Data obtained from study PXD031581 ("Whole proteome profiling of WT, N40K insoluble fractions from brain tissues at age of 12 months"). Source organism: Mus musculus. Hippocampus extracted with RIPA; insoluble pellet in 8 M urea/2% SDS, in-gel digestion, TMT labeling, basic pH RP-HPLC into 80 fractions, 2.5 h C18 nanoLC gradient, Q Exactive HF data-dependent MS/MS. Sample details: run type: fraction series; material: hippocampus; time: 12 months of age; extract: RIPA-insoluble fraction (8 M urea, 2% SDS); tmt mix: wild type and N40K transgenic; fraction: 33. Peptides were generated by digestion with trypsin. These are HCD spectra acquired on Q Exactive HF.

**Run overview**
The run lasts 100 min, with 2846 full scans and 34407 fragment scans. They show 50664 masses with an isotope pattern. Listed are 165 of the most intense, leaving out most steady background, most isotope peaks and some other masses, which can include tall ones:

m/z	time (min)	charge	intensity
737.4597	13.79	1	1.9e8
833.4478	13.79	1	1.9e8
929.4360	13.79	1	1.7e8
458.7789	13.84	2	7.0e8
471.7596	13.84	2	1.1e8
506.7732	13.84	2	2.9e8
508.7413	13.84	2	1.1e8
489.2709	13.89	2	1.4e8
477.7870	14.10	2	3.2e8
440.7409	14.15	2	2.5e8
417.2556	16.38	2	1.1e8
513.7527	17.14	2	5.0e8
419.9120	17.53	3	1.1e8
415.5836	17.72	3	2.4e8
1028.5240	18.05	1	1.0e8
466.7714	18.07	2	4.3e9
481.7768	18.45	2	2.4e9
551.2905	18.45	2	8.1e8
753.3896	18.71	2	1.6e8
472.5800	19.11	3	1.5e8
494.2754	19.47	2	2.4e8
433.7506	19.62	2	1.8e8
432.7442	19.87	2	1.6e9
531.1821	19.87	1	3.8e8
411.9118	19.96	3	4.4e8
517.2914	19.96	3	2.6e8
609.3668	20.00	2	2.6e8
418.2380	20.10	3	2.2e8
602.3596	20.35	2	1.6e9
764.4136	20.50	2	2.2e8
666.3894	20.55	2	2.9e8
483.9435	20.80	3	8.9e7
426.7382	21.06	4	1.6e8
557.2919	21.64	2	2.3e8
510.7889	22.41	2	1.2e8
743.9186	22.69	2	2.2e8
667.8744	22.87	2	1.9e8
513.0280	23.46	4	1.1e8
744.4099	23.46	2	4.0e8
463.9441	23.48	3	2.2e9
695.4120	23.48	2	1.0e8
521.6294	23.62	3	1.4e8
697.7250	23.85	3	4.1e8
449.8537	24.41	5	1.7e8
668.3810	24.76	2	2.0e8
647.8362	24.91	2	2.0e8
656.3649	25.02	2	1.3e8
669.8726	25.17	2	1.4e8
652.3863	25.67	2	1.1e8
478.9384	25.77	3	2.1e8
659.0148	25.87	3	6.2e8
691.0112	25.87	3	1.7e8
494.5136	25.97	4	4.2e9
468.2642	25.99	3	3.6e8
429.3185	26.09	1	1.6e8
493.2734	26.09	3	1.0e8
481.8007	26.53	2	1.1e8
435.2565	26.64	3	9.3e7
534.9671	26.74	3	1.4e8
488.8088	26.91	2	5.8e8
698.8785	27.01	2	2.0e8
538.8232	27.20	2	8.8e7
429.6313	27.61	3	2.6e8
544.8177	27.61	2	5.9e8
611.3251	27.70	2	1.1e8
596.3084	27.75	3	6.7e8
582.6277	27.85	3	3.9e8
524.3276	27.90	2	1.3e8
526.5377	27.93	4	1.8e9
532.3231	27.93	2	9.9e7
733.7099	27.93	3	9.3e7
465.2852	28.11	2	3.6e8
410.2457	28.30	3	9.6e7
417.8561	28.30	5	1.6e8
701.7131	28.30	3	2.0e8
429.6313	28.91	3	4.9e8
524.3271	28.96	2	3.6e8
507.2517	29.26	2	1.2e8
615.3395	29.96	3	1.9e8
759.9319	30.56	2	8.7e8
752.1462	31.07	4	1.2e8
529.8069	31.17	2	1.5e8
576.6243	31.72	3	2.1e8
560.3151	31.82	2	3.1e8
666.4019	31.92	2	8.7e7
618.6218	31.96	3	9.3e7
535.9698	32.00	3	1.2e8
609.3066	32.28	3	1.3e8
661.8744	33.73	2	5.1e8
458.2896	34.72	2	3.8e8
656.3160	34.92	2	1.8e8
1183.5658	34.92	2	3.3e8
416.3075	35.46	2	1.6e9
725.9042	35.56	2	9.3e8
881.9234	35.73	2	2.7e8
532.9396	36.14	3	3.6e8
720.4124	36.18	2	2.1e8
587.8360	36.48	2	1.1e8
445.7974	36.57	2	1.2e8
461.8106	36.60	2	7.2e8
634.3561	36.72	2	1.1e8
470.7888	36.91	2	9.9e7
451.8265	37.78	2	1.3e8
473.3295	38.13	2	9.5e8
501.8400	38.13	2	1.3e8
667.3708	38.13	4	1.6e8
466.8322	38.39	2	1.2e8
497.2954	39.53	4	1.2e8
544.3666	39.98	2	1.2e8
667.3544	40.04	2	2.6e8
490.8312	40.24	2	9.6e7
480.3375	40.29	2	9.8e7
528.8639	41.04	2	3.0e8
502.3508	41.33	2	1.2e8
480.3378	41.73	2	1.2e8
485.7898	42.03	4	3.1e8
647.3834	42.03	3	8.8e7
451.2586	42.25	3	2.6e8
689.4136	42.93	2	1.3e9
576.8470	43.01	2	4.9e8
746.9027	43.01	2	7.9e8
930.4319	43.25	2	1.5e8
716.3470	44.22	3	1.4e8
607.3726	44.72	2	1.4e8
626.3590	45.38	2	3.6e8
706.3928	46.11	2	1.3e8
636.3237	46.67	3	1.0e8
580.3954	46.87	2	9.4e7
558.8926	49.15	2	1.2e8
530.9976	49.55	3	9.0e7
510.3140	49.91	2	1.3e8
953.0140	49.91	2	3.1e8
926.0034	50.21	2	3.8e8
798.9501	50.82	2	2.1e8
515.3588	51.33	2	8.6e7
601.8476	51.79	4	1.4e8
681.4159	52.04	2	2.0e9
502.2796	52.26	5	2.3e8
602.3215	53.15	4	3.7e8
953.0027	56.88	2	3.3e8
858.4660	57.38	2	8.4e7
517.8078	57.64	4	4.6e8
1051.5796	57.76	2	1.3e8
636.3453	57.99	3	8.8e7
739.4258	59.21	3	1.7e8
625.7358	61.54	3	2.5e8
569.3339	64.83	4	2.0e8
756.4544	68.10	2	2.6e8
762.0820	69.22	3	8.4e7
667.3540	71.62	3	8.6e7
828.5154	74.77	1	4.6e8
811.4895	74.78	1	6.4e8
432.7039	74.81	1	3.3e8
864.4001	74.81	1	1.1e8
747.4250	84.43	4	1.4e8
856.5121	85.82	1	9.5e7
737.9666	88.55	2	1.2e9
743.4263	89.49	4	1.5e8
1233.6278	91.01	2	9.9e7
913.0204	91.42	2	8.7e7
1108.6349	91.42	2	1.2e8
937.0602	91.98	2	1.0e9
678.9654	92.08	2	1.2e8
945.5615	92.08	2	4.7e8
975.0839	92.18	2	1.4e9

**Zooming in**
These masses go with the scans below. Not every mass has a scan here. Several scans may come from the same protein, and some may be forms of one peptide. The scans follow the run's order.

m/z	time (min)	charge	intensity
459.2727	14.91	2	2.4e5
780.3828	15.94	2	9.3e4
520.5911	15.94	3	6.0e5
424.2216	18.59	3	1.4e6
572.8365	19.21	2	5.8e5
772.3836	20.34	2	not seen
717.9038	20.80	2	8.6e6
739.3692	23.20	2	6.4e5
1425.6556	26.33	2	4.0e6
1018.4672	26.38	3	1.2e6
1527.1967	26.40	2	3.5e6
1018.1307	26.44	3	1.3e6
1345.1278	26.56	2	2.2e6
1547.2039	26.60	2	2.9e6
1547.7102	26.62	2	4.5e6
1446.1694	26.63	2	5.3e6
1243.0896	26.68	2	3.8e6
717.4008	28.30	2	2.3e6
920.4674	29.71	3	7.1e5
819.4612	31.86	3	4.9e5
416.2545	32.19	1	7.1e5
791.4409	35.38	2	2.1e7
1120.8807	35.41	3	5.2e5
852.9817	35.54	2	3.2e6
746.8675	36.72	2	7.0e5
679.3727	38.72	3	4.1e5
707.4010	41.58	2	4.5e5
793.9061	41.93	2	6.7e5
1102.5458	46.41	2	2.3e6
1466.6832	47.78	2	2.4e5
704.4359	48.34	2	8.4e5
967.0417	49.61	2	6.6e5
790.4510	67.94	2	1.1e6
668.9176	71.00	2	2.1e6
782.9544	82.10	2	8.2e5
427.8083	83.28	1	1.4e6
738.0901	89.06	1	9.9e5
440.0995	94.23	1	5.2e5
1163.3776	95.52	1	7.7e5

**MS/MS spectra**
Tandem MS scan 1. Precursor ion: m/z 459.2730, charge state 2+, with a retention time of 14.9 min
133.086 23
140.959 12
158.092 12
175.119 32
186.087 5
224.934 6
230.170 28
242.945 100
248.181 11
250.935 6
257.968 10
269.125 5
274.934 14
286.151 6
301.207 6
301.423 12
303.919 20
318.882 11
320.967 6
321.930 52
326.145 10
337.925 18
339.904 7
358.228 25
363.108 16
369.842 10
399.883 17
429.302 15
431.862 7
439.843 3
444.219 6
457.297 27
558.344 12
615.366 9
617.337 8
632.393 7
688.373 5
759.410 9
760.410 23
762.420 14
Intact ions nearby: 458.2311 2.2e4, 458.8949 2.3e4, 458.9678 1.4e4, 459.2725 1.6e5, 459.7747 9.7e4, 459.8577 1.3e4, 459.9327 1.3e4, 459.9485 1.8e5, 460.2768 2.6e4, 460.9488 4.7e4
Likeliest peptide: (tmt)-AGVTGQR
Est. probability: 99%
Source protein: Laminin subunit alpha-5 (Lama5, Q61001)
Annotation:
- 158.092: y1-NH3+
- 175.119: y1+
- 230.170: whole tag
- 286.151: y2-NH3+
- 301.207: b1+
- 358.228: b2+
- 429.302: a3+
- 444.219: y4-NH3+
- 457.297: b3+
- 558.344: b4+
- 615.366: b5+
- 617.337: y6+

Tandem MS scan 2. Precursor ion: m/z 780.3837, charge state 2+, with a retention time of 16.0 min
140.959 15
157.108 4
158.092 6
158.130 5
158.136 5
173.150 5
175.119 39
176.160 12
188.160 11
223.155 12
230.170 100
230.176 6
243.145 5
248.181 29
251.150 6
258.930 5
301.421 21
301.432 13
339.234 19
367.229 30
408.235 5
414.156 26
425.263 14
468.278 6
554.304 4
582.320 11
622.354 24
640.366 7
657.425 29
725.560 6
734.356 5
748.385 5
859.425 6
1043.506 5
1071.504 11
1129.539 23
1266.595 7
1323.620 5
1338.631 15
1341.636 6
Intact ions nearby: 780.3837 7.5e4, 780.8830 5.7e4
Likeliest peptide: (tmt)-HTNYNM(ox)EHIR
Est. probability: 99%
Source protein: Alpha-actinin-1 (Actn1, Q7TPR4)
Annotation:
- 157.108: y1-H2O+
- 158.092: y1-NH3+
- 175.119: y1+
- 230.170: whole tag
- 339.234: a1+
- 367.229: b1+
- 408.235: y3-NH3+
- 425.263: y3+
- 468.278: b2+
- 554.304: y4+
- 582.320: b3+
- 748.385: prec-CH4SO++
- 859.425: b5+
- 1071.504: b7-CH4SO+
- 1129.539: y9-CH4SO+

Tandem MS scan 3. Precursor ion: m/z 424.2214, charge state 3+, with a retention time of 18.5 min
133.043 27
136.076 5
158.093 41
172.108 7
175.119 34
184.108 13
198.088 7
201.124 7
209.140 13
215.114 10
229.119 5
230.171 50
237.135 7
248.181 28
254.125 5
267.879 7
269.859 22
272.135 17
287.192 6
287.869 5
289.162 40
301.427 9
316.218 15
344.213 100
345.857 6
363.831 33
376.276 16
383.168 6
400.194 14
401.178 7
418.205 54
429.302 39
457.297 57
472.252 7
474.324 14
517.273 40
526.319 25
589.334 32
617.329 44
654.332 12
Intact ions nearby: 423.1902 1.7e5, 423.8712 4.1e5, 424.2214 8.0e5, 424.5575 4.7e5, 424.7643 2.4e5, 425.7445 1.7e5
Likeliest peptide: (tmt)-NIC(cam)HVEGGR
Est. probability: 99%
Source protein: A kinase anchor protein 11 (Akap11, E9Q777)
Annotation:
- 133.043: C(cam) immonium
- 158.093: y1-NH3+
- 175.119: y1+
- 201.124: int. VE-CO
- 209.140: int. HV-CO
- 215.114: y2-NH3+
- 229.119: int. VE
- 230.171: whole tag
- 237.135: int. HV
- 272.135: y3-NH3+
- 289.162: y3+
- 316.218: a1+
- 344.213: b1+
- 400.194: y4-H2O+
- 401.178: y4-NH3+
- 418.205: y4+
- 429.302: a2+
- 457.297: b2+
- 517.273: y5+
- 589.334: a3+
- 617.329: b3+
- 654.332: y6+

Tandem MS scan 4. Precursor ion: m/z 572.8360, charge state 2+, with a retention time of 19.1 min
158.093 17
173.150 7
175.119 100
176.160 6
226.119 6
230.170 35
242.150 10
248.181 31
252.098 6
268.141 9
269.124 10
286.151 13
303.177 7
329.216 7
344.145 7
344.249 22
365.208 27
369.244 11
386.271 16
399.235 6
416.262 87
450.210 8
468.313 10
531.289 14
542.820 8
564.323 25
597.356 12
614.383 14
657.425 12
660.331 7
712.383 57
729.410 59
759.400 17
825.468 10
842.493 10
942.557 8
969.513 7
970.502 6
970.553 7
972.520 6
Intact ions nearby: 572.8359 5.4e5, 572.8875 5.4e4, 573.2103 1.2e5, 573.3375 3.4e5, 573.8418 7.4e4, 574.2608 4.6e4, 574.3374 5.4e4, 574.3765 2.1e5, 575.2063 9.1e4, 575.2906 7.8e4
Likeliest peptide: (tmt)-RVEDLQR
Est. probability: 99%
Source protein: Phosphatidylinositol-3-phosphate phosphatase MTMR1 (Mtmr1, Q9Z2C4)
Annotation:
- 158.093: y1-NH3+
- 175.119: y1+
- 230.170: whole tag
- 242.150: int. LQ
- 286.151: y2-NH3+
- 303.177: y2+
- 344.145: int. VED
- 365.208: b4++
- 386.271: b1+
- 399.235: y3-NH3+
- 416.262: y3+
- 468.313: b2-NH3+
- 531.289: y4+
- 564.323: prec-NH3++
- 597.356: b3-NH3+
- 614.383: b3+
- 660.331: y5+
- 712.383: b4-NH3+
- 729.410: b4+
- 759.400: y6+
- 825.468: b5-NH3+
- 842.493: b5+
- 942.557: a6+
- 970.553: b6+

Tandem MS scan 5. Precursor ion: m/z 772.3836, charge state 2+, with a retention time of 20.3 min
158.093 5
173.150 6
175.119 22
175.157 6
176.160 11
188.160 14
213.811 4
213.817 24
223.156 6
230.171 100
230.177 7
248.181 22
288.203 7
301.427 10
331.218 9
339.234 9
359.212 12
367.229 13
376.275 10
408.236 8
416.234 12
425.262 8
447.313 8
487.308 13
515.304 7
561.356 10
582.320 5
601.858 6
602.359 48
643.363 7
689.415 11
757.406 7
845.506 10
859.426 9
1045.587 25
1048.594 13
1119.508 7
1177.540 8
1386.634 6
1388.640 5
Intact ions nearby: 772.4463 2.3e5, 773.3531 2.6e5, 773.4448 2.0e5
Against scan 2, the neutral mass is about 16.00 Da lighter. Shared peaks include that scan's b1+, b3+, b5+, y1+ and y3+.
Likeliest peptide: (tmt)-HTNYNMEHIR
Est. probability: 99%
Source protein: Alpha-actinin-1 (Actn1, Q7TPR4)
Annotation:
- 158.093: y1-NH3+
- 175.119: y1+
- 230.171: whole tag
- 288.203: y2+
- 339.234: a1+
- 367.229: b1+
- 408.236: y3-NH3+
- 425.262: y3+
- 582.320: b3+
- 859.426: b5+
- 1119.508: b7+
- 1177.540: y9+

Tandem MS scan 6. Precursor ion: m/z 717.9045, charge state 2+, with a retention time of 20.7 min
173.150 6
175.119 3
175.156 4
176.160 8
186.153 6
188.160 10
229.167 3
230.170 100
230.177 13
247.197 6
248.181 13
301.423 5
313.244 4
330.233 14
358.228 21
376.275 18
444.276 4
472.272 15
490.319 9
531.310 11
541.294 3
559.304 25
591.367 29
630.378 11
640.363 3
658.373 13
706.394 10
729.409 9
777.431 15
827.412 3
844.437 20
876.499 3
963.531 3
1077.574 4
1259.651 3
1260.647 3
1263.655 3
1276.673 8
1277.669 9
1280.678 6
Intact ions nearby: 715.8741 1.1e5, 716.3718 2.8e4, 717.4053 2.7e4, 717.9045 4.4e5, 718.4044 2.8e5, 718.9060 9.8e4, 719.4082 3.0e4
Likeliest peptide: (tmt)-QNSVADTNK(tmt)
Est. probability: 99%
Source protein: Phosphatidylinositol-3-phosphate phosphatase MTMR1 (Mtmr1, Q9Z2C4)
Annotation:
- 230.170: whole tag
- 330.233: a1+
- 358.228: b1+
- 376.275: y1+
- 444.276: a2+
- 472.272: b2+
- 490.319: y2+
- 531.310: a3+
- 541.294: b3-H2O+
- 559.304: b3+
- 591.367: y3+
- 630.378: a4+
- 640.363: b4-H2O+
- 658.373: b4+
- 706.394: y4+
- 729.409: b5+
- 777.431: y5+
- 827.412: b6-NH3+
- 844.437: b6+
- 876.499: y6+
- 963.531: y7+
- 1077.574: y8+

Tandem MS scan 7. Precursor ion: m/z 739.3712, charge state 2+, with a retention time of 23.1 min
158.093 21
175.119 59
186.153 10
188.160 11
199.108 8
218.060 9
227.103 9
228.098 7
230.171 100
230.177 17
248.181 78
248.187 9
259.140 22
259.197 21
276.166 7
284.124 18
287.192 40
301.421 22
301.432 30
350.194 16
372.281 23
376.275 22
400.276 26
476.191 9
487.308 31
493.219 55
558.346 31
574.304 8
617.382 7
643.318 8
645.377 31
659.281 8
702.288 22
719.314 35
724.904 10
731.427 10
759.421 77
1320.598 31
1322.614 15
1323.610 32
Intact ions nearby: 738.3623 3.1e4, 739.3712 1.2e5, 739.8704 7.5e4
Likeliest peptide: (tmt)-GLSASNPEGC(cam)TR
Est. probability: 99%
Source protein: Laminin subunit alpha-5 (Lama5, Q61001)
Annotation:
- 158.093: y1-NH3+
- 175.119: y1+
- 199.108: int. PE-CO
- 218.060: int. GC(cam)
- 227.103: int. PE
- 230.171: whole tag
- 259.140: y2-NH3+
- 259.197: a1+
- 276.166: y2+
- 284.124: int. PEG
- 287.192: b1+
- 372.281: a2+
- 400.276: b2+
- 476.191: y4-NH3+
- 487.308: b3+
- 493.219: y4+
- 558.346: b4+
- 617.382: a5+
- 645.377: b5+
- 702.288: y6-NH3+
- 719.314: y6+
- 731.427: a6+
- 759.421: b6+

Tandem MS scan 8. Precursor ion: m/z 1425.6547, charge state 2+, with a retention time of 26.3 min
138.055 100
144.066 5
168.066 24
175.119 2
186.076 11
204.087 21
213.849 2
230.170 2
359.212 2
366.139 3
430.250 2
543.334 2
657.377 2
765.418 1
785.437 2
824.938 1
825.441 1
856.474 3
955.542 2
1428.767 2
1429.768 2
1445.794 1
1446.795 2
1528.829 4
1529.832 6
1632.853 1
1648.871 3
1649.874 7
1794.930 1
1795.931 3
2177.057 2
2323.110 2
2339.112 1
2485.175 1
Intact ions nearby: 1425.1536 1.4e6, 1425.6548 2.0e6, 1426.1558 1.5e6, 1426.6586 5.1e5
Likeliest peptide: (tmt)-EALNQAVN(HexNAc3Hex4Fuc1)TTR via the M+1 peak
Est. probability: 90%
Source protein: Laminin subunit alpha-5 (Lama5, Q61001)
Annotation:
- 138.055: HexNAc fragment oxonium
- 144.066: HexNAc fragment oxonium
- 168.066: HexNAc-2H2O oxonium
- 175.119: y1+
- 186.076: HexNAc-H2O oxonium
- 204.087: HexNAc oxonium
- 230.170: whole tag
- 359.212: b1+
- 366.139: HexHexNAc oxonium
- 430.250: b2+
- 543.334: b3+
- 657.377: b4+
- 785.437: b5+
- 824.938: Y1++
- 825.441: Y1++ 13C
- 856.474: b6+
- 955.542: b7+
- 1445.794: Y0+
- 1446.795: Y0+ 13C
- 1648.871: Y1+
- 1649.874: Y1+ 13C
- 1794.930: Y1+Fuc+
- 1795.931: Y1+Fuc+ 13C

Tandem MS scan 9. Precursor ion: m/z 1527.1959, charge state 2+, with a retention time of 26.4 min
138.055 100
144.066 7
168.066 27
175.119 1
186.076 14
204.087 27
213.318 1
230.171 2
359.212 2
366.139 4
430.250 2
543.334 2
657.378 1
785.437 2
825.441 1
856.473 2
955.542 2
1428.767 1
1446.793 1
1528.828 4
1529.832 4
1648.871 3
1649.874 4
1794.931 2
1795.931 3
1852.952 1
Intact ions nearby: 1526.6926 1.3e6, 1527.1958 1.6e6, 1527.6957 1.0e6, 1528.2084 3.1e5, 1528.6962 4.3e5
Likeliest peptide: (tmt)-EALNQAVN(HexNAc4Hex4Fuc1)TTR via the M+1 peak
Est. probability: 90%
Source protein: Laminin subunit alpha-5 (Lama5, Q61001)
Annotation:
- 138.055: HexNAc fragment oxonium
- 144.066: HexNAc fragment oxonium
- 168.066: HexNAc-2H2O oxonium
- 175.119: y1+
- 186.076: HexNAc-H2O oxonium
- 204.087: HexNAc oxonium
- 230.171: whole tag
- 359.212: b1+
- 366.139: HexHexNAc oxonium
- 430.250: b2+
- 543.334: b3+
- 657.378: b4+
- 785.437: b5+
- 856.473: b6+
- 955.542: b7+
- 1648.871: Y1+
- 1649.874: Y1+ 13C
- 1794.931: Y1+Fuc+
- 1795.931: Y1+Fuc+ 13C

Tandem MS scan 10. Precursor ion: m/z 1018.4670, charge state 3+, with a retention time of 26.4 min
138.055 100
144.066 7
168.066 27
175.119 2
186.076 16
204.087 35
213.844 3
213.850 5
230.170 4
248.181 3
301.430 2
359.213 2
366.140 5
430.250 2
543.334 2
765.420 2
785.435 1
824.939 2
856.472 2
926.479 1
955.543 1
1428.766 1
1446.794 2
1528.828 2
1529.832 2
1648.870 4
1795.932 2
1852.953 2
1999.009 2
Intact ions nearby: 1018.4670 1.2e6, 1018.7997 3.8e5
Likeliest peptide: (tmt)-EALNQAVNTTR, glycosylated (about 1607 Da of glycan, composition uncertain), taking the precursor as the M+1 isotope peak
Est. probability: 90%
Source protein: Laminin subunit alpha-5 (Lama5, Q61001)
Annotation:
- 138.055: HexNAc fragment oxonium
- 144.066: HexNAc fragment oxonium
- 168.066: HexNAc-2H2O oxonium
- 175.119: y1+
- 186.076: HexNAc-H2O oxonium
- 204.087: HexNAc oxonium
- 230.170: whole tag
- 359.213: b1+
- 366.140: HexHexNAc oxonium
- 430.250: b2+
- 543.334: b3+
- 785.435: b5+
- 824.939: Y1++
- 856.472: b6+
- 926.479: Y2++
- 955.543: b7+
- 1648.870: Y1+

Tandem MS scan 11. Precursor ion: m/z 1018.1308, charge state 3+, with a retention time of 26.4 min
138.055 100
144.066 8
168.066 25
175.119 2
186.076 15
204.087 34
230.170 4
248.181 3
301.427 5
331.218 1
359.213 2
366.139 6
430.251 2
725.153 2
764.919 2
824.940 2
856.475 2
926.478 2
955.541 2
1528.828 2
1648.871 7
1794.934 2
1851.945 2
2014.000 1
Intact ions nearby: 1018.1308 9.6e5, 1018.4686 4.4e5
Likeliest peptide: (tmt)-EALNQAVN(HexNAc4Hex4Fuc1)TTR
Est. probability: 90%
Source protein: Laminin subunit alpha-5 (Lama5, Q61001)
Annotation:
- 138.055: HexNAc fragment oxonium
- 144.066: HexNAc fragment oxonium
- 168.066: HexNAc-2H2O oxonium
- 175.119: y1+
- 186.076: HexNAc-H2O oxonium
- 204.087: HexNAc oxonium
- 230.170: whole tag
- 331.218: a1+
- 359.213: b1+
- 366.139: HexHexNAc oxonium
- 430.251: b2+
- 824.940: Y1++
- 856.475: b6+
- 926.478: Y2++
- 955.541: b7+
- 1648.871: Y1+
- 1794.934: Y1+Fuc+
- 1851.945: Y2+
- 2014.000: Y3+

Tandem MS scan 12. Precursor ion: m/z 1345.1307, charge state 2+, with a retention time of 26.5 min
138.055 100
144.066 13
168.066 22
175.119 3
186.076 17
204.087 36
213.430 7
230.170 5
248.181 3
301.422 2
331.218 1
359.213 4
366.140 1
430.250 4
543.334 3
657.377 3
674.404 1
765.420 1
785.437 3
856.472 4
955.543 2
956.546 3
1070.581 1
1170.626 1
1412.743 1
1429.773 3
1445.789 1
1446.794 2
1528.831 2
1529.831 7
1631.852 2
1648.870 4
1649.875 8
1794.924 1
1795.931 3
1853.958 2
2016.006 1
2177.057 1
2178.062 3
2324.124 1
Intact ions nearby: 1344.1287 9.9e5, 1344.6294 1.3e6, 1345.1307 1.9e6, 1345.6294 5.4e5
Likeliest peptide: (tmt)-EALNQAVN(HexNAc3Hex3Fuc1)TTR via the M+2 peak
Est. probability: 90%
Source protein: Laminin subunit alpha-5 (Lama5, Q61001)
Annotation:
- 138.055: HexNAc fragment oxonium
- 144.066: HexNAc fragment oxonium
- 168.066: HexNAc-2H2O oxonium
- 175.119: y1+
- 186.076: HexNAc-H2O oxonium
- 204.087: HexNAc oxonium
- 230.170: whole tag
- 331.218: a1+
- 359.213: b1+
- 366.140: HexHexNAc oxonium
- 430.250: b2+
- 543.334: b3+
- 657.377: b4+
- 785.437: b5+
- 856.472: b6+
- 955.543: b7+
- 956.546: b7+ 13C
- 1170.626: b9+
- 1445.789: Y0+
- 1446.794: Y0+ 13C
- 1648.870: Y1+
- 1649.875: Y1+ 13C
- 1794.924: Y1+Fuc+
- 1795.931: Y1+Fuc+ 13C

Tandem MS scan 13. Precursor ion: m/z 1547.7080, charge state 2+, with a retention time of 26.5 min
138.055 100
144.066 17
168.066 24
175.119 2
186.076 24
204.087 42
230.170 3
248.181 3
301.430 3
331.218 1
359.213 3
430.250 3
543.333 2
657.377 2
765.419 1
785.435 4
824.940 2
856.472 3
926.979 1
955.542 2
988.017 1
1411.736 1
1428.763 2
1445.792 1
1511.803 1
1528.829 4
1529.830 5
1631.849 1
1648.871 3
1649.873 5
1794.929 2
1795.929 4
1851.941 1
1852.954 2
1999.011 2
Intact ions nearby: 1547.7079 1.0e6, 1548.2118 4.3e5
Likeliest peptide: (tmt)-EALNQAVN(HexNAc5Hex3Fuc1)TTR via the M+1 peak
Est. probability: 90%
Source protein: Laminin subunit alpha-5 (Lama5, Q61001)
Annotation:
- 138.055: HexNAc fragment oxonium
- 144.066: HexNAc fragment oxonium
- 168.066: HexNAc-2H2O oxonium
- 175.119: y1+
- 186.076: HexNAc-H2O oxonium
- 204.087: HexNAc oxonium
- 230.170: whole tag
- 331.218: a1+
- 359.213: b1+
- 430.250: b2+
- 543.333: b3+
- 657.377: b4+
- 785.435: b5+
- 824.940: Y1++
- 856.472: b6+
- 955.542: b7+
- 1445.792: Y0+
- 1648.871: Y1+
- 1649.873: Y1+ 13C
- 1794.929: Y1+Fuc+
- 1795.929: Y1+Fuc+ 13C
- 1851.941: Y2+
- 1852.954: Y2+ 13C

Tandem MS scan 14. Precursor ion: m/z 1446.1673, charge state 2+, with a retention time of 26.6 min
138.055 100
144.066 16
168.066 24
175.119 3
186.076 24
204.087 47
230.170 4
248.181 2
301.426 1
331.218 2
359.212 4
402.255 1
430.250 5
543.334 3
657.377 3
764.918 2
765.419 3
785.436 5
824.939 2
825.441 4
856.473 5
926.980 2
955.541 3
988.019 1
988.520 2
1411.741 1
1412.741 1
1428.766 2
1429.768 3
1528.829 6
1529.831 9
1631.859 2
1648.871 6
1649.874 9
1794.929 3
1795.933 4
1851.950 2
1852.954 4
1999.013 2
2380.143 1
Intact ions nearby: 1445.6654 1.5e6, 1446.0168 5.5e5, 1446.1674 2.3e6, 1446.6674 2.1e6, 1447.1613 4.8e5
Likeliest peptide: (tmt)-EALNQAVN(HexNAc4Hex3Fuc1)TTR via the M+1 peak
Est. probability: 90%
Source protein: Laminin subunit alpha-5 (Lama5, Q61001)
Annotation:
- 138.055: HexNAc fragment oxonium
- 144.066: HexNAc fragment oxonium
- 168.066: HexNAc-2H2O oxonium
- 175.119: y1+
- 186.076: HexNAc-H2O oxonium
- 204.087: HexNAc oxonium
- 230.170: whole tag
- 331.218: a1+
- 359.212: b1+
- 402.255: a2+
- 430.250: b2+
- 543.334: b3+
- 657.377: b4+
- 785.436: b5+
- 824.939: Y1++
- 825.441: Y1++ 13C
- 856.473: b6+
- 955.541: b7+
- 1648.871: Y1+
- 1649.874: Y1+ 13C
- 1794.929: Y1+Fuc+
- 1795.933: Y1+Fuc+ 13C
- 1851.950: Y2+
- 1852.954: Y2+ 13C

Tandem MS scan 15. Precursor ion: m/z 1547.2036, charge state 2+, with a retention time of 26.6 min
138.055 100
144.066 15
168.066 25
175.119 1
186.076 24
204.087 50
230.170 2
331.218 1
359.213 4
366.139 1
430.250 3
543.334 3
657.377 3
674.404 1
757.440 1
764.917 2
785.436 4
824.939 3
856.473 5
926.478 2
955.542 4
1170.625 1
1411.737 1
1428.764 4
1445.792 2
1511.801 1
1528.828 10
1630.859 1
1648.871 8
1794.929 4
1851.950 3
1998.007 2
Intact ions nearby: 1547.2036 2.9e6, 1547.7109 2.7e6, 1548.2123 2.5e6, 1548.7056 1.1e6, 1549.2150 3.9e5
Likeliest peptide: (tmt)-EALNQAVN(HexNAc5Hex3Fuc1)TTR
Est. probability: 90%
Source protein: Laminin subunit alpha-5 (Lama5, Q61001)
Annotation:
- 138.055: HexNAc fragment oxonium
- 144.066: HexNAc fragment oxonium
- 168.066: HexNAc-2H2O oxonium
- 175.119: y1+
- 186.076: HexNAc-H2O oxonium
- 204.087: HexNAc oxonium
- 230.170: whole tag
- 331.218: a1+
- 359.213: b1+
- 366.139: HexHexNAc oxonium
- 430.250: b2+
- 543.334: b3+
- 657.377: b4+
- 757.440: a5+
- 785.436: b5+
- 824.939: Y1++
- 856.473: b6+
- 926.478: Y2++
- 955.542: b7+
- 1170.625: b9+
- 1445.792: Y0+
- 1648.871: Y1+
- 1794.929: Y1+Fuc+
- 1851.950: Y2+
- 1998.007: Y2+Fuc+

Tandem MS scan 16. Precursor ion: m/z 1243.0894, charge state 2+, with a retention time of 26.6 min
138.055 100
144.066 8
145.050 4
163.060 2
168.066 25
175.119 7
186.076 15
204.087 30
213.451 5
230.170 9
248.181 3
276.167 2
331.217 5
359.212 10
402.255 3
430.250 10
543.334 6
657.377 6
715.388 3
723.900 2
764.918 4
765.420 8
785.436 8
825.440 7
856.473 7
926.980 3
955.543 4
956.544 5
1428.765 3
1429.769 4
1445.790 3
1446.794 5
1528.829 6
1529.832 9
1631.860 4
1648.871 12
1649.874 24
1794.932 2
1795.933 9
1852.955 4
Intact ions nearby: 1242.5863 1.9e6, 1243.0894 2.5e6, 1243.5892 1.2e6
Likeliest peptide: (tmt)-EALNQAVN(HexNAc2Hex3Fuc1)TTR via the M+1 peak
Est. probability: 90%
Source protein: Laminin subunit alpha-5 (Lama5, Q61001)
Annotation:
- 138.055: HexNAc fragment oxonium
- 144.066: HexNAc fragment oxonium
- 168.066: HexNAc-2H2O oxonium
- 175.119: y1+
- 186.076: HexNAc-H2O oxonium
- 204.087: HexNAc oxonium
- 230.170: whole tag
- 276.167: y2+
- 331.217: a1+
- 359.212: b1+
- 402.255: a2+
- 430.250: b2+
- 543.334: b3+
- 657.377: b4+
- 785.436: b5+
- 856.473: b6+
- 955.543: b7+
- 956.544: b7+ 13C
- 1445.790: Y0+
- 1446.794: Y0+ 13C
- 1648.871: Y1+
- 1649.874: Y1+ 13C
- 1794.932: Y1+Fuc+
- 1795.933: Y1+Fuc+ 13C

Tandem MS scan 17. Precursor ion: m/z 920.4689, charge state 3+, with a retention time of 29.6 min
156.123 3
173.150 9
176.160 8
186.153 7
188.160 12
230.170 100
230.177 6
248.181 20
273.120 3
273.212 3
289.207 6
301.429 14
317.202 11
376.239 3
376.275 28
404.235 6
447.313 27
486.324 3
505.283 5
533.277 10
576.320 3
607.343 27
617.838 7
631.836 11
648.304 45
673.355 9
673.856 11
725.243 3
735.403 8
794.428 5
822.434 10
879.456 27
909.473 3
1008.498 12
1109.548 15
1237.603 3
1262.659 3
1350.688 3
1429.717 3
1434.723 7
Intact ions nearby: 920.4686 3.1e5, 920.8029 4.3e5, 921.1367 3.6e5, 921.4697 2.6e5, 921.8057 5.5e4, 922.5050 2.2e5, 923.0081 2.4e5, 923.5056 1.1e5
Likeliest peptide: (tmt)-SSEDK(tmt)QEM(ox)LQTEGSQC(cam)AK(tmt)
Est. probability: 99%
Source protein: V-type proton ATPase subunit H (Atp6v1h, Q8BVE3)
Annotation:
- 230.170: whole tag
- 273.120: int. GSQ
- 289.207: a1+
- 317.202: b1+
- 376.239: a2+
- 376.275: y1+
- 404.235: b2+
- 447.313: y2+
- 486.324: int. K(tmt)Q
- 505.283: a3+
- 533.277: b3+
- 607.343: y3+
- 631.836: b7++
- 648.304: b4+
- 735.403: y4+
- 822.434: y5+
- 879.456: y6+
- 1008.498: y7+
- 1109.548: y8+
- 1237.603: y9+
- 1262.659: b7+
- 1350.688: y10+

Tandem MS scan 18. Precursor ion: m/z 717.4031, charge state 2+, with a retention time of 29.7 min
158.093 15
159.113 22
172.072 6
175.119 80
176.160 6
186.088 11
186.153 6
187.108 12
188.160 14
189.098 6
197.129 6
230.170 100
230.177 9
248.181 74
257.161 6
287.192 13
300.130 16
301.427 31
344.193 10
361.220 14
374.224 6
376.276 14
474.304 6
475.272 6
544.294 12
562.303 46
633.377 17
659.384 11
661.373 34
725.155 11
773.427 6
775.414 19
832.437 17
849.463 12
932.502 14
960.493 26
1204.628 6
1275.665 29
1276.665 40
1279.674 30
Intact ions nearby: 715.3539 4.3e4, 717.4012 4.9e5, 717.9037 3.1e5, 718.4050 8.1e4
Likeliest peptide: (tmt)-GSTSVNGQISVR
Est. probability: 99%
Source protein: Laminin subunit alpha-5 (Lama5, Q61001)
Annotation:
- 158.093: y1-NH3+
- 175.119: y1+
- 230.170: whole tag
- 257.161: y2-NH3+
- 287.192: b1+
- 300.130: int. NGQ
- 344.193: y3-NH3+
- 361.220: y3+
- 374.224: b2+
- 474.304: y4+
- 475.272: b3+
- 544.294: b4-H2O+
- 562.303: b4+
- 633.377: a5+
- 659.384: y6+
- 661.373: b5+
- 773.427: y7+
- 775.414: b6+
- 832.437: b7+
- 932.502: a8+
- 960.493: b8+

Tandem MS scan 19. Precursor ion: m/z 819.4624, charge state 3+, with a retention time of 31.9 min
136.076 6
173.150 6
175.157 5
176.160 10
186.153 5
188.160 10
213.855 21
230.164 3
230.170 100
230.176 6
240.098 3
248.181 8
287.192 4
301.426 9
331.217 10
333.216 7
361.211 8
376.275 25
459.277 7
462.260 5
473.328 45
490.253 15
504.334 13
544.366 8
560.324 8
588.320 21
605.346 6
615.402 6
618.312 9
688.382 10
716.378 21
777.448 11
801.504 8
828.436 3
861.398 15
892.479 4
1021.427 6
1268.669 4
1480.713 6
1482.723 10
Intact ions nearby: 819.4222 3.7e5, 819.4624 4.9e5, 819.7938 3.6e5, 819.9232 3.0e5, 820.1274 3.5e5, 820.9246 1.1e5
Likeliest peptide: (tmt)-TQEQPPGSK(tmt)EDSVAAPK(tmt)
Est. probability: 99%
Source protein: Rho GTPase-activating protein 23 (Arhgap23, Q69ZH9)
Annotation:
- 230.170: whole tag
- 331.217: b1+
- 376.275: y1+
- 459.277: b2+
- 473.328: y2+
- 544.366: y3+
- 560.324: a3+
- 588.320: b3+
- 615.402: y4+
- 688.382: a4+
- 716.378: b4+
- 801.504: y6+
- 828.436: b11++
- 892.479: b6-H2O+

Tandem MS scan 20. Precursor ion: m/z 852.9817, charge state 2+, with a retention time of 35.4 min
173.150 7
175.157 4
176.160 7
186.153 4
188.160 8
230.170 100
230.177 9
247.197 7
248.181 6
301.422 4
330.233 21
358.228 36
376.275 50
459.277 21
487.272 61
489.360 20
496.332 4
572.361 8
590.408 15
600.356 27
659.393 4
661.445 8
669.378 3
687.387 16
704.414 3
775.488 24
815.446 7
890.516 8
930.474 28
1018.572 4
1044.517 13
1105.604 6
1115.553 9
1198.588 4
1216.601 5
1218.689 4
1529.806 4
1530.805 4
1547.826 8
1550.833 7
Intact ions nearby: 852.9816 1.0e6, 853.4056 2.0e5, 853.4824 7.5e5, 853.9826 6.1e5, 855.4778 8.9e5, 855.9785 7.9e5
Likeliest peptide: (tmt)-QELSQDNATLK(tmt)
Est. probability: 99%
Source protein: Laminin subunit alpha-5 (Lama5, Q61001)
Annotation:
- 230.170: whole tag
- 330.233: a1+
- 358.228: b1+
- 376.275: y1+
- 459.277: a2+
- 487.272: b2+
- 489.360: y2+
- 572.361: a3+
- 590.408: y3+
- 600.356: b3+
- 659.393: a4+
- 661.445: y4+
- 669.378: b4-H2O+
- 687.387: b4+
- 775.488: y5+
- 815.446: b5+
- 890.516: y6+
- 930.474: b6+
- 1018.572: y7+
- 1044.517: b7+
- 1105.604: y8+
- 1115.553: b8+
- 1198.588: b9-H2O+
- 1216.601: b9+
- 1218.689: y9+

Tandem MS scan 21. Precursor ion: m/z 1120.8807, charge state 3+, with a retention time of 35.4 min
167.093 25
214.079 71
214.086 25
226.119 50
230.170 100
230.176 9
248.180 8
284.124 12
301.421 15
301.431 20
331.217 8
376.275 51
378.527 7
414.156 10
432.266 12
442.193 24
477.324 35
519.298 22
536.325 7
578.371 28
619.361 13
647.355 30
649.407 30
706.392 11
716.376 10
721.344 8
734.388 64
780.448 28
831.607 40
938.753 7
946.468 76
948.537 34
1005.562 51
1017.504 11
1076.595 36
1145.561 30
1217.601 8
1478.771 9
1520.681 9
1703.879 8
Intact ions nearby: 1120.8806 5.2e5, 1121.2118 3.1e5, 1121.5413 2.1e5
Likeliest peptide: (tmt)-TTSQSPDAQASC(cam)GHPQTDSVAGPAMATTK(tmt)
Est. probability: 99%
Source protein: Diacylglycerol kinase eta (Dgkh, D3YXJ0)
Annotation:
- 226.119: int. PQ
- 230.170: whole tag
- 284.124: int. PDA
- 331.217: b1+
- 376.275: y1+
- 432.266: b2+
- 442.193: int. PQTD
- 477.324: y2+
- 519.298: b3+
- 578.371: y3+
- 619.361: a4+
- 647.355: b4+
- 649.407: y4+
- 706.392: a5+
- 716.376: b5-H2O+
- 734.388: b5+
- 780.448: y5+
- 946.468: b7+
- 948.537: y7+
- 1005.562: y8+
- 1017.504: b8+
- 1076.595: y9+
- 1145.561: b9+
- 1478.771: y13+
- 1520.681: b13+
- 1703.879: y15+

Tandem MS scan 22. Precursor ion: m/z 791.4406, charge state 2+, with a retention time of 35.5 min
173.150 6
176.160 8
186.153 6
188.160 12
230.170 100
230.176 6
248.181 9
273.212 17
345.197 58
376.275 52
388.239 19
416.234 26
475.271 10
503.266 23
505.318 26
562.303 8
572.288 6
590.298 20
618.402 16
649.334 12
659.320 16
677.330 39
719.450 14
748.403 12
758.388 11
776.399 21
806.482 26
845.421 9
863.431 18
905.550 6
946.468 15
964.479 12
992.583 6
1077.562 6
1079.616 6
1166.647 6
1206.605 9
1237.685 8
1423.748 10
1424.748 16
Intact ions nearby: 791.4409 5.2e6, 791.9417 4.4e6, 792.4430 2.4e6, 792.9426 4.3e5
Likeliest peptide: (tmt)-DASSSVSTLEK(tmt)
Est. probability: 99%
Source protein: Laminin subunit alpha-5 (Lama5, Q61001)
Annotation:
- 230.170: whole tag
- 345.197: b1+
- 376.275: y1+
- 388.239: a2+
- 416.234: b2+
- 475.271: a3+
- 503.266: b3+
- 505.318: y2+
- 562.303: a4+
- 572.288: b4-H2O+
- 590.298: b4+
- 618.402: y3+
- 649.334: a5+
- 659.320: b5-H2O+
- 677.330: b5+
- 719.450: y4+
- 748.403: a6+
- 758.388: b6-H2O+
- 776.399: b6+
- 806.482: y5+
- 845.421: b7-H2O+
- 863.431: b7+
- 905.550: y6+
- 946.468: b8-H2O+
- 964.479: b8+
- 992.583: y7+
- 1077.562: b9+
- 1079.616: y8+
- 1166.647: y9+
- 1206.605: b10+
- 1237.685: y10+

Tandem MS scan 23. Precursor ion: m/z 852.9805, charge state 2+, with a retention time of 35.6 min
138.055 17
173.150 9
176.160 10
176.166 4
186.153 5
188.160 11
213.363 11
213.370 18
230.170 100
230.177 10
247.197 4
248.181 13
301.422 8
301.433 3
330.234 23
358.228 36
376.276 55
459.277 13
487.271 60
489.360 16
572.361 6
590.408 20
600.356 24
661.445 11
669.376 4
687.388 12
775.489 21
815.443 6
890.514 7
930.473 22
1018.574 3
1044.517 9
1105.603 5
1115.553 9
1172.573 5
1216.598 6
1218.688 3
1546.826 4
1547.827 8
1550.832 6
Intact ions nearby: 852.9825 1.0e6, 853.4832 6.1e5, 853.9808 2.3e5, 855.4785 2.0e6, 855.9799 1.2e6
Same precursor as scan 20 and at about the same time. Shared peaks include that scan's y2+, y3+, y4+, y5+, y6+, y7+, y8+ and y9+.
Likeliest peptide: (tmt)-QELSQDNATLK(tmt)
Est. probability: 99%
Source protein: Laminin subunit alpha-5 (Lama5, Q61001)
Annotation:
- 230.170: whole tag
- 330.234: a1+
- 358.228: b1+
- 376.276: y1+
- 459.277: a2+
- 487.271: b2+
- 489.360: y2+
- 572.361: a3+
- 590.408: y3+
- 600.356: b3+
- 661.445: y4+
- 669.376: b4-H2O+
- 687.388: b4+
- 775.489: y5+
- 815.443: b5+
- 890.514: y6+
- 930.473: b6+
- 1018.574: y7+
- 1044.517: b7+
- 1105.603: y8+
- 1115.553: b8+
- 1216.598: b9+
- 1218.688: y9+

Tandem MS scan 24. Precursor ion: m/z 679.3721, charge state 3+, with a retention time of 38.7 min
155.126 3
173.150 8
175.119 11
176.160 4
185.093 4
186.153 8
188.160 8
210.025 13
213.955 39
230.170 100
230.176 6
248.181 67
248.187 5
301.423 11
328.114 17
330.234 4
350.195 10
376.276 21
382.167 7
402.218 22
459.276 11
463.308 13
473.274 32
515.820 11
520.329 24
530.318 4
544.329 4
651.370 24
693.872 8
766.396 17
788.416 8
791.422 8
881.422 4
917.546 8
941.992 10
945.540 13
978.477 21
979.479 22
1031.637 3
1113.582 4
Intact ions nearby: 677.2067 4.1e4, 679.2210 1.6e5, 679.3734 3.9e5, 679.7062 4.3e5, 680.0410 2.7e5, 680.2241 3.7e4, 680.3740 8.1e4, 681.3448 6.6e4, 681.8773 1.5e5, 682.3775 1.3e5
Likeliest peptide: (tmt)-GDK(tmt)GEIPDDMGSK(tmt)
Est. probability: 99%
Source protein: Disks large homolog 1 (Dlg1, Q811D0)
Annotation:
- 230.170: whole tag
- 328.114: int. PDD
- 376.276: y1+
- 402.218: b2+
- 463.308: y2+
- 473.274: b5++
- 520.329: y3+
- 544.329: int. K(tmt)GE
- 651.370: y4+
- 766.396: y5+
- 881.422: y6+
- 917.546: a5+
- 945.540: b5+
- 978.477: y7+
- 979.479: y7+ 13C

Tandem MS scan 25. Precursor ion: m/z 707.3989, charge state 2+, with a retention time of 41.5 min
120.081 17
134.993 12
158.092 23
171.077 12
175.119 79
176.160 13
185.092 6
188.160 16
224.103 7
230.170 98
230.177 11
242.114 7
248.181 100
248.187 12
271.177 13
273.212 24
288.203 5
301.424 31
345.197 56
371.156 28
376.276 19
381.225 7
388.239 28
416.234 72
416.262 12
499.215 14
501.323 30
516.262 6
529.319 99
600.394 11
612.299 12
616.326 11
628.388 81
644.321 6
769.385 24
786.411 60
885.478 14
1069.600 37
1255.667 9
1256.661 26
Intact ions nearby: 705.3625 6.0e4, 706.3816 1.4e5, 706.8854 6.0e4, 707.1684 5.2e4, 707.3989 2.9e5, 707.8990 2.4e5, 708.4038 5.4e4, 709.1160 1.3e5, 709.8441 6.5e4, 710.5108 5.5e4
Likeliest peptide: (tmt)-DALVPSGEQLR
Est. probability: 99%
Source protein: Laminin subunit alpha-5 (Lama5, Q61001)
Annotation:
- 158.092: y1-NH3+
- 175.119: y1+
- 185.092: int. PS
- 224.103: int. PSG-H2O
- 230.170: whole tag
- 242.114: int. PSG
- 271.177: y2-NH3+
- 288.203: y2+
- 345.197: b1+
- 371.156: int. PSGE
- 388.239: a2+
- 416.234: b2+
- 416.262: y3+
- 499.215: int. PSGEQ
- 501.323: a3+
- 529.319: b3+
- 600.394: a4+
- 612.299: int. PSGEQL
- 628.388: b4+
- 769.385: y7-NH3+
- 786.411: y7+
- 885.478: y8+
- 1069.600: y10+

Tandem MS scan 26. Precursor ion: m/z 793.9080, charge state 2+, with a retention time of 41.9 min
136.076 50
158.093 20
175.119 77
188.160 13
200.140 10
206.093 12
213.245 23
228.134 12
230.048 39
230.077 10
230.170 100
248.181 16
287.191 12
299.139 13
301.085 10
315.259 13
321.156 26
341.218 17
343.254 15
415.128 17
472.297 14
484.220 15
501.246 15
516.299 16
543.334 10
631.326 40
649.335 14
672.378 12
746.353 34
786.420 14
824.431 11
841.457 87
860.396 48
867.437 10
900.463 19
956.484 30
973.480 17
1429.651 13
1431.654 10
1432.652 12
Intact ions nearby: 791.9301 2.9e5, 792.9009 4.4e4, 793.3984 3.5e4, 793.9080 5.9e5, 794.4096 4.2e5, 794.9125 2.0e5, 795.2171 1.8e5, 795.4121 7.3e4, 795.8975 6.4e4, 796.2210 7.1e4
Likeliest peptide: (tmt)-GTQDN(deam)NLLYYR
Est. probability: 99%
Source protein: Laminin subunit alpha-5 (Lama5, Q61001)
Annotation:
- 136.076: Y immonium
- 158.093: y1-NH3+
- 175.119: y1+
- 200.140: int. NL-CO
- 228.134: int. NL
- 230.077: int. N(deam)N
- 230.170: whole tag
- 287.191: b1+
- 321.156: y2-NH3+
- 341.218: int. NLL
- 484.220: y3-NH3+
- 501.246: y3+
- 516.299: b3+
- 631.326: b4+
- 746.353: b5+
- 824.431: y6-NH3+
- 841.457: y6+
- 860.396: b6+
- 956.484: y7+
- 973.480: b7+

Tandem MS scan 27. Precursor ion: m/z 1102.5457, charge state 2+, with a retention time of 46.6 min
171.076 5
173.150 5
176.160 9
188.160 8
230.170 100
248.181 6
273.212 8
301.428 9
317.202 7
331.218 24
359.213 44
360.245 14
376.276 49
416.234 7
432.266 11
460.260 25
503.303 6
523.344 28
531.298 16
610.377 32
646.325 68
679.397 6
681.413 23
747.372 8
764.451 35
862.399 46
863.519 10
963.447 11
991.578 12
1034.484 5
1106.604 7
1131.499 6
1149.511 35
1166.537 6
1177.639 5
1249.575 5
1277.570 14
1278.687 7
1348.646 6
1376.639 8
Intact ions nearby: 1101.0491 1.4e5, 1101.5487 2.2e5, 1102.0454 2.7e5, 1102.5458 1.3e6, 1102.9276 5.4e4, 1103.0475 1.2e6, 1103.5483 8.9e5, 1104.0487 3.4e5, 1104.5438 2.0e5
Likeliest peptide: (tmt)-ETADTDTADQVM(ox)ASFK(tmt)
Est. probability: 99%
Source protein: Alpha-actinin-1 (Actn1, Q7TPR4)
Annotation:
- 230.170: whole tag
- 331.218: a1+
- 359.213: b1+
- 376.276: y1+
- 432.266: a2+
- 460.260: b2+
- 503.303: a3+
- 523.344: y2+
- 531.298: b3+
- 610.377: y3+
- 646.325: b4+
- 681.413: y4+
- 747.372: b5+
- 764.451: y5-CH4SO+
- 862.399: b6+
- 863.519: y6-CH4SO+
- 963.447: b7+
- 991.578: y7-CH4SO+
- 1034.484: b8+
- 1106.604: y8-CH4SO+
- 1131.499: b9-H2O+
- 1149.511: b9+
- 1177.639: y9-CH4SO+
- 1249.575: a10+
- 1277.570: b10+
- 1278.687: y10-CH4SO+
- 1348.646: a11+
- 1376.639: b11+

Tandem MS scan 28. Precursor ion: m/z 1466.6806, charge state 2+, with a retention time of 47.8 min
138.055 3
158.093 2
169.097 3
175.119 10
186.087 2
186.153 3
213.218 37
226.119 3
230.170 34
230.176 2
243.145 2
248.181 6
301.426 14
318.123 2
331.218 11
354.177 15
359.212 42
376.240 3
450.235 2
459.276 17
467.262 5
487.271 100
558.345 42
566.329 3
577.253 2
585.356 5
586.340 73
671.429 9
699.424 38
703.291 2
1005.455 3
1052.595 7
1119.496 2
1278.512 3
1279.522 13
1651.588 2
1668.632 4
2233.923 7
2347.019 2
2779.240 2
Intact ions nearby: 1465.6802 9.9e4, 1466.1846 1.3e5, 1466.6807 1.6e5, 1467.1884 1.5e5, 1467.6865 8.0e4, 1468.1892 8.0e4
Likeliest peptide: (tmt)-EQVLPAGQIVNC(cam)DC(cam)NAAGTQGNAC(cam)R
Est. probability: 90%
Source protein: Laminin subunit alpha-5 (Lama5, Q61001)
Annotation:
- 158.093: y1-NH3+
- 169.097: int. PA
- 175.119: y1+
- 186.087: int. GQ
- 226.119: int. PAG
- 230.170: whole tag
- 318.123: y2-NH3+
- 331.218: a1+
- 354.177: int. PAGQ
- 359.212: b1+
- 459.276: a2+
- 467.262: int. PAGQI
- 487.271: b2+
- 558.345: a3+
- 566.329: int. PAGQIV
- 577.253: y5+
- 586.340: b3+
- 671.429: a4+
- 699.424: b4+
- 1005.455: y10+
- 1052.595: b8+
- 1119.496: y11+
- 1279.522: y12+
- 1651.588: y15-NH3+
- 1668.632: y15+
- 2347.019: y22+

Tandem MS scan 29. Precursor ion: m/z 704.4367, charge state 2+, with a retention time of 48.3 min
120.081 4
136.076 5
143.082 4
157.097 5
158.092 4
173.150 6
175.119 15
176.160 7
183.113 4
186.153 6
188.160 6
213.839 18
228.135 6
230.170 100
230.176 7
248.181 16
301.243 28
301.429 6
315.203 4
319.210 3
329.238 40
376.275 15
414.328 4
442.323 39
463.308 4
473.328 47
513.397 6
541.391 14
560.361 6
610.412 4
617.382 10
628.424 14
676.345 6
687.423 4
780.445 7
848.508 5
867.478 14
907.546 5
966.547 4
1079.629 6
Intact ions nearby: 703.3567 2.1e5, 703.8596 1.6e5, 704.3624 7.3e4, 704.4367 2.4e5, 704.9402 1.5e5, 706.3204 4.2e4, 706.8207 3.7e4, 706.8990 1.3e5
Likeliest peptide: (tmt)-VLVSYGSPK(tmt)
Est. probability: 99%
Source protein: A kinase anchor protein 11 (Akap11, E9Q777)
Annotation:
- 136.076: Y immonium
- 230.170: whole tag
- 301.243: a1+
- 329.238: b1+
- 376.275: y1+
- 414.328: a2+
- 442.323: b2+
- 473.328: y2+
- 513.397: a3+
- 541.391: b3+
- 560.361: y3+
- 610.412: b4-H2O+
- 617.382: y4+
- 628.424: b4+
- 780.445: y5+
- 848.508: b6+
- 867.478: y6+
- 966.547: y7+
- 1079.629: y8+

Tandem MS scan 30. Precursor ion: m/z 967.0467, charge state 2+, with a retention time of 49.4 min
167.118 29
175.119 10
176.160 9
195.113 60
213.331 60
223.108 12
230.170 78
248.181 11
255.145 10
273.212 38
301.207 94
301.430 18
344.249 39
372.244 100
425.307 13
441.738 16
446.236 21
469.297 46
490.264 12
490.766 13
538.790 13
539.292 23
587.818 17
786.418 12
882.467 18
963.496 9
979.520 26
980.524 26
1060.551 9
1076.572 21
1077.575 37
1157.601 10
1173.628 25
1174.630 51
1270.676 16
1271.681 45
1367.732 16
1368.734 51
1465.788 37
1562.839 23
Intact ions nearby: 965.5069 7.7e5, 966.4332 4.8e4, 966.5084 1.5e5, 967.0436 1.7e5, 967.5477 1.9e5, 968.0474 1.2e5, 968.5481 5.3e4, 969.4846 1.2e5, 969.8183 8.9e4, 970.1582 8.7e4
Likeliest peptide: (tmt)-AAPPPPPPPPPLESSPR
Est. probability: 99%
Source protein: E3 ubiquitin-protein ligase UBR4 (Ubr4, A2AN08)
Annotation:
- 167.118: int. PP-CO
- 175.119: y1+
- 195.113: int. PP
- 230.170: whole tag
- 255.145: y2-NH3+
- 273.212: a1+
- 301.207: b1+
- 344.249: a2+
- 372.244: b2+
- 441.738: y8++
- 446.236: y4+
- 469.297: b3+
- 490.264: y9++
- 490.766: y9++ 13C
- 538.790: y10++
- 882.467: y8+
- 979.520: y9+
- 980.524: y9+ 13C
- 1076.572: y10+
- 1173.628: y11+
- 1270.676: y12+
- 1367.732: y13+

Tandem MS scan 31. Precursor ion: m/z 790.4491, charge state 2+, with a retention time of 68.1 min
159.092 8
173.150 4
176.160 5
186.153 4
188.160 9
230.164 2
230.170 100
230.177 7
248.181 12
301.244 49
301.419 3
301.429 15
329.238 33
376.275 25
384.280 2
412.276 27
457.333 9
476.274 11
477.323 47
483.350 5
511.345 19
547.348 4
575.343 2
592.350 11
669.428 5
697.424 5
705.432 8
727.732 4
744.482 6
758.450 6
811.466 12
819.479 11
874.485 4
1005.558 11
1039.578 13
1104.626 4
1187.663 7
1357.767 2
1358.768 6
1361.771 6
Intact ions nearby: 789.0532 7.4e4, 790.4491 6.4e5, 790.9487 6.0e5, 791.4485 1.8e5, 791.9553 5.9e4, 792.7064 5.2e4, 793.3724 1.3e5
Likeliest peptide: (tmt)-VM(ox)VWNLDTK(tmt)
Est. probability: 99%
Source protein: Coronin-2A (Coro2a, Q8C0P5)
Annotation:
- 159.092: W immonium
- 230.170: whole tag
- 301.244: a1+
- 329.238: b1+
- 376.275: y1+
- 412.276: b2-CH4SO+
- 476.274: b2+
- 477.323: y2+
- 511.345: b3-CH4SO+
- 547.348: a3+
- 575.343: b3+
- 592.350: y3+
- 697.424: b4-CH4SO+
- 705.432: y4+
- 758.450: prec-CH4SO++
- 811.466: b5-CH4SO+
- 819.479: y5+
- 1005.558: y6+
- 1039.578: b7-CH4SO+
- 1104.626: y7+
- 1187.663: y8-CH4SO+

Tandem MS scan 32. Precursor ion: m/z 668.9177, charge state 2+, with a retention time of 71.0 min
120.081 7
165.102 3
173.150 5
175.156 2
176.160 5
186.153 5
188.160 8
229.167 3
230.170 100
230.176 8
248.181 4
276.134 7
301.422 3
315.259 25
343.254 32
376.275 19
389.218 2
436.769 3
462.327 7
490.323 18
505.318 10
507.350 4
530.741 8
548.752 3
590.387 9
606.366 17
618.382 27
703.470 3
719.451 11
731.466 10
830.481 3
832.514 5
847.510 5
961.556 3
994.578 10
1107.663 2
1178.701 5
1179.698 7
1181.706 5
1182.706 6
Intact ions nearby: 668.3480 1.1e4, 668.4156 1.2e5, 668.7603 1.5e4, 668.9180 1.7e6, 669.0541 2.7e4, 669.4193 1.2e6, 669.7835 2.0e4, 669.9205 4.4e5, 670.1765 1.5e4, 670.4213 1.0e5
Likeliest peptide: (tmt)-LFQLTEK(tmt)
Est. probability: 99%
Source protein: E3 ubiquitin-protein ligase UBR4 (Ubr4, A2AN08) (or a close relative)
Annotation:
- 120.081: F immonium
- 230.170: whole tag
- 276.134: int. FQ
- 315.259: a1+
- 343.254: b1+
- 376.275: y1+
- 389.218: int. FQL
- 462.327: a2+
- 490.323: b2+
- 505.318: y2+
- 590.387: a3+
- 606.366: y3+
- 618.382: b3+
- 703.470: a4+
- 719.451: y4+
- 731.466: b4+
- 830.481: y5-NH3+
- 832.514: b5+
- 847.510: y5+
- 961.556: b6+
- 994.578: y6+

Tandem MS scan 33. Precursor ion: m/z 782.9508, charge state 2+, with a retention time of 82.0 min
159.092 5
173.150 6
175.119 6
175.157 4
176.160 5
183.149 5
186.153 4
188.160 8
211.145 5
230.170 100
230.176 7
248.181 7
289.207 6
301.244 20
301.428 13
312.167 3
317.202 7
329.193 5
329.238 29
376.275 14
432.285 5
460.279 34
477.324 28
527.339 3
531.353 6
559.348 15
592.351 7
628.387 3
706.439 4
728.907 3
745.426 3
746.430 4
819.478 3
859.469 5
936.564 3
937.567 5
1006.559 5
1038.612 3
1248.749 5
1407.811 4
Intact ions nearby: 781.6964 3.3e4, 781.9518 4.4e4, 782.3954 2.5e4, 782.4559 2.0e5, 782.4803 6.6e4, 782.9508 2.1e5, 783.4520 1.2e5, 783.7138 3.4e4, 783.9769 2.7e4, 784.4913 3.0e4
Likeliest peptide: (tmt)-VMVWNLDTK(tmt) via the M+1 peak
Est. probability: 90%
Source protein: Coronin-2A (Coro2a, Q8C0P5)
Annotation:
- 159.092: W immonium
- 230.170: whole tag
- 301.244: a1+
- 329.238: b1+
- 376.275: y1+
- 432.285: a2+
- 460.279: b2+
- 477.324: y2+
- 531.353: a3+
- 559.348: b3+
- 592.351: y3+
- 745.426: b4+
- 746.430: b4+ 13C
- 819.478: y5+
- 859.469: b5+

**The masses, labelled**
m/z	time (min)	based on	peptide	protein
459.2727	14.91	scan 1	(tmt)-AGVTGQR	Lama5
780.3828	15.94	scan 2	(tmt)-HTNYNM(ox)EHIR	Actn1
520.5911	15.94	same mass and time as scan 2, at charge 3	(tmt)-HTNYNM(ox)EHIR	Actn1
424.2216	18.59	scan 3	(tmt)-NIC(cam)HVEGGR	Akap11
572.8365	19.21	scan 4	(tmt)-RVEDLQR	Mtmr1
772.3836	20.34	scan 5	(tmt)-HTNYNMEHIR	Actn1
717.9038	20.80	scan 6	(tmt)-QNSVADTNK(tmt)	Mtmr1
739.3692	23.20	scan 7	(tmt)-GLSASNPEGC(cam)TR	Lama5
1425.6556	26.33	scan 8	(tmt)-EALNQAVN(HexNAc3Hex4Fuc1)TTR via the M+1 peak	Lama5
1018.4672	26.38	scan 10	(tmt)-EALNQAVNTTR with an N-glycan of about 1607 Da, composition not settled, taking the precursor as the M+1 isotope peak	Lama5
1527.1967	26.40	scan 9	(tmt)-EALNQAVN(HexNAc4Hex4Fuc1)TTR via the M+1 peak	Lama5
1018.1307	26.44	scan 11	(tmt)-EALNQAVN(HexNAc4Hex4Fuc1)TTR	Lama5
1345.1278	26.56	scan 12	(tmt)-EALNQAVN(HexNAc3Hex3Fuc1)TTR via the M+2 peak	Lama5
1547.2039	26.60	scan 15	(tmt)-EALNQAVN(HexNAc5Hex3Fuc1)TTR	Lama5
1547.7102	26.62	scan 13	(tmt)-EALNQAVN(HexNAc5Hex3Fuc1)TTR via the M+1 peak	Lama5
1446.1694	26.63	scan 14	(tmt)-EALNQAVN(HexNAc4Hex3Fuc1)TTR via the M+1 peak	Lama5
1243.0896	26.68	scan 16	(tmt)-EALNQAVN(HexNAc2Hex3Fuc1)TTR via the M+1 peak	Lama5
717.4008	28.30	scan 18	(tmt)-GSTSVNGQISVR	Lama5
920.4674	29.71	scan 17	(tmt)-SSEDK(tmt)QEM(ox)LQTEGSQC(cam)AK(tmt)	Atp6v1h
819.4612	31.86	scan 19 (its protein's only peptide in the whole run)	(tmt)-TQEQPPGSK(tmt)EDSVAAPK(tmt)	Arhgap23 (rests on one peptide)
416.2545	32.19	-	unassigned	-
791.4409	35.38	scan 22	(tmt)-DASSSVSTLEK(tmt)	Lama5
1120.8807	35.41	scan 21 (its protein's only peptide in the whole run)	(tmt)-TTSQSPDAQASC(cam)GHPQTDSVAGPAMATTK(tmt)	Dgkh (rests on one peptide)
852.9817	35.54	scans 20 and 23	(tmt)-QELSQDNATLK(tmt)	Lama5
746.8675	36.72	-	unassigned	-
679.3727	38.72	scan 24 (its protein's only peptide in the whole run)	(tmt)-GDK(tmt)GEIPDDMGSK(tmt)	Dlg1 (rests on one peptide)
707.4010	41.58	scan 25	(tmt)-DALVPSGEQLR	Lama5
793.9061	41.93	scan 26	(tmt)-GTQDN(deam)NLLYYR	Lama5
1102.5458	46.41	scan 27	(tmt)-ETADTDTADQVM(ox)ASFK(tmt)	Actn1
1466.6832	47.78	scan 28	(tmt)-EQVLPAGQIVNC(cam)DC(cam)NAAGTQGNAC(cam)R	Lama5
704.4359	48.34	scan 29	(tmt)-VLVSYGSPK(tmt)	Akap11
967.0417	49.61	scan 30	(tmt)-AAPPPPPPPPPLESSPR	Ubr4
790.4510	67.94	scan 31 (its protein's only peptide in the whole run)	(tmt)-VM(ox)VWNLDTK(tmt)	Coro2a (rests on one peptide)
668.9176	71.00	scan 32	(tmt)-LFQLTEK(tmt)	Ubr4 (or a close relative)
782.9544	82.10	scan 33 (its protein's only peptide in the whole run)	(tmt)-VMVWNLDTK(tmt) via the M+1 peak	Coro2a (rests on one peptide)
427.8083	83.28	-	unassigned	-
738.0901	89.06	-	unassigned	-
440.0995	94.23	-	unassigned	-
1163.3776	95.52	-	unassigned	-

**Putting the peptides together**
- Scans 1, 7, 8, 9, 10, 11, 12, 13, 14, 15, 16, 18, 20, 22, 23, 25, 26 and 28: 9 peptides of Laminin subunit alpha-5 (Lama5, Q61001). These scans cover residues 489-513, 770-781, 943-954, 2046-2052, 2305-2315, 2388-2398, 2419-2429, 2680-2690 and 3159-3169 of its 3718 residues.
- Scans 2, 5 and 27: 2 peptides of Alpha-actinin-1 (Actn1, Q7TPR4). These scans cover residues 705-714 and 819-834 of its 892 residues.
- Scans 3 and 29: 2 peptides of A kinase anchor protein 11 (Akap11, E9Q777). These scans cover residues 238-246 and 1278-1286 of its 1894 residues.
- Scans 4 and 6: 2 peptides of Phosphatidylinositol-3-phosphate phosphatase MTMR1 (Mtmr1, Q9Z2C4). These scans cover residues 348-356 and 635-641 of its 669 residues.
- Scans 30 and 32: 2 peptides of E3 ubiquitin-protein ligase UBR4 (Ubr4, A2AN08). These scans cover residues 606-622 and 1433-1439 of its 5180 residues. 1 of the peptides could also come from a close relative.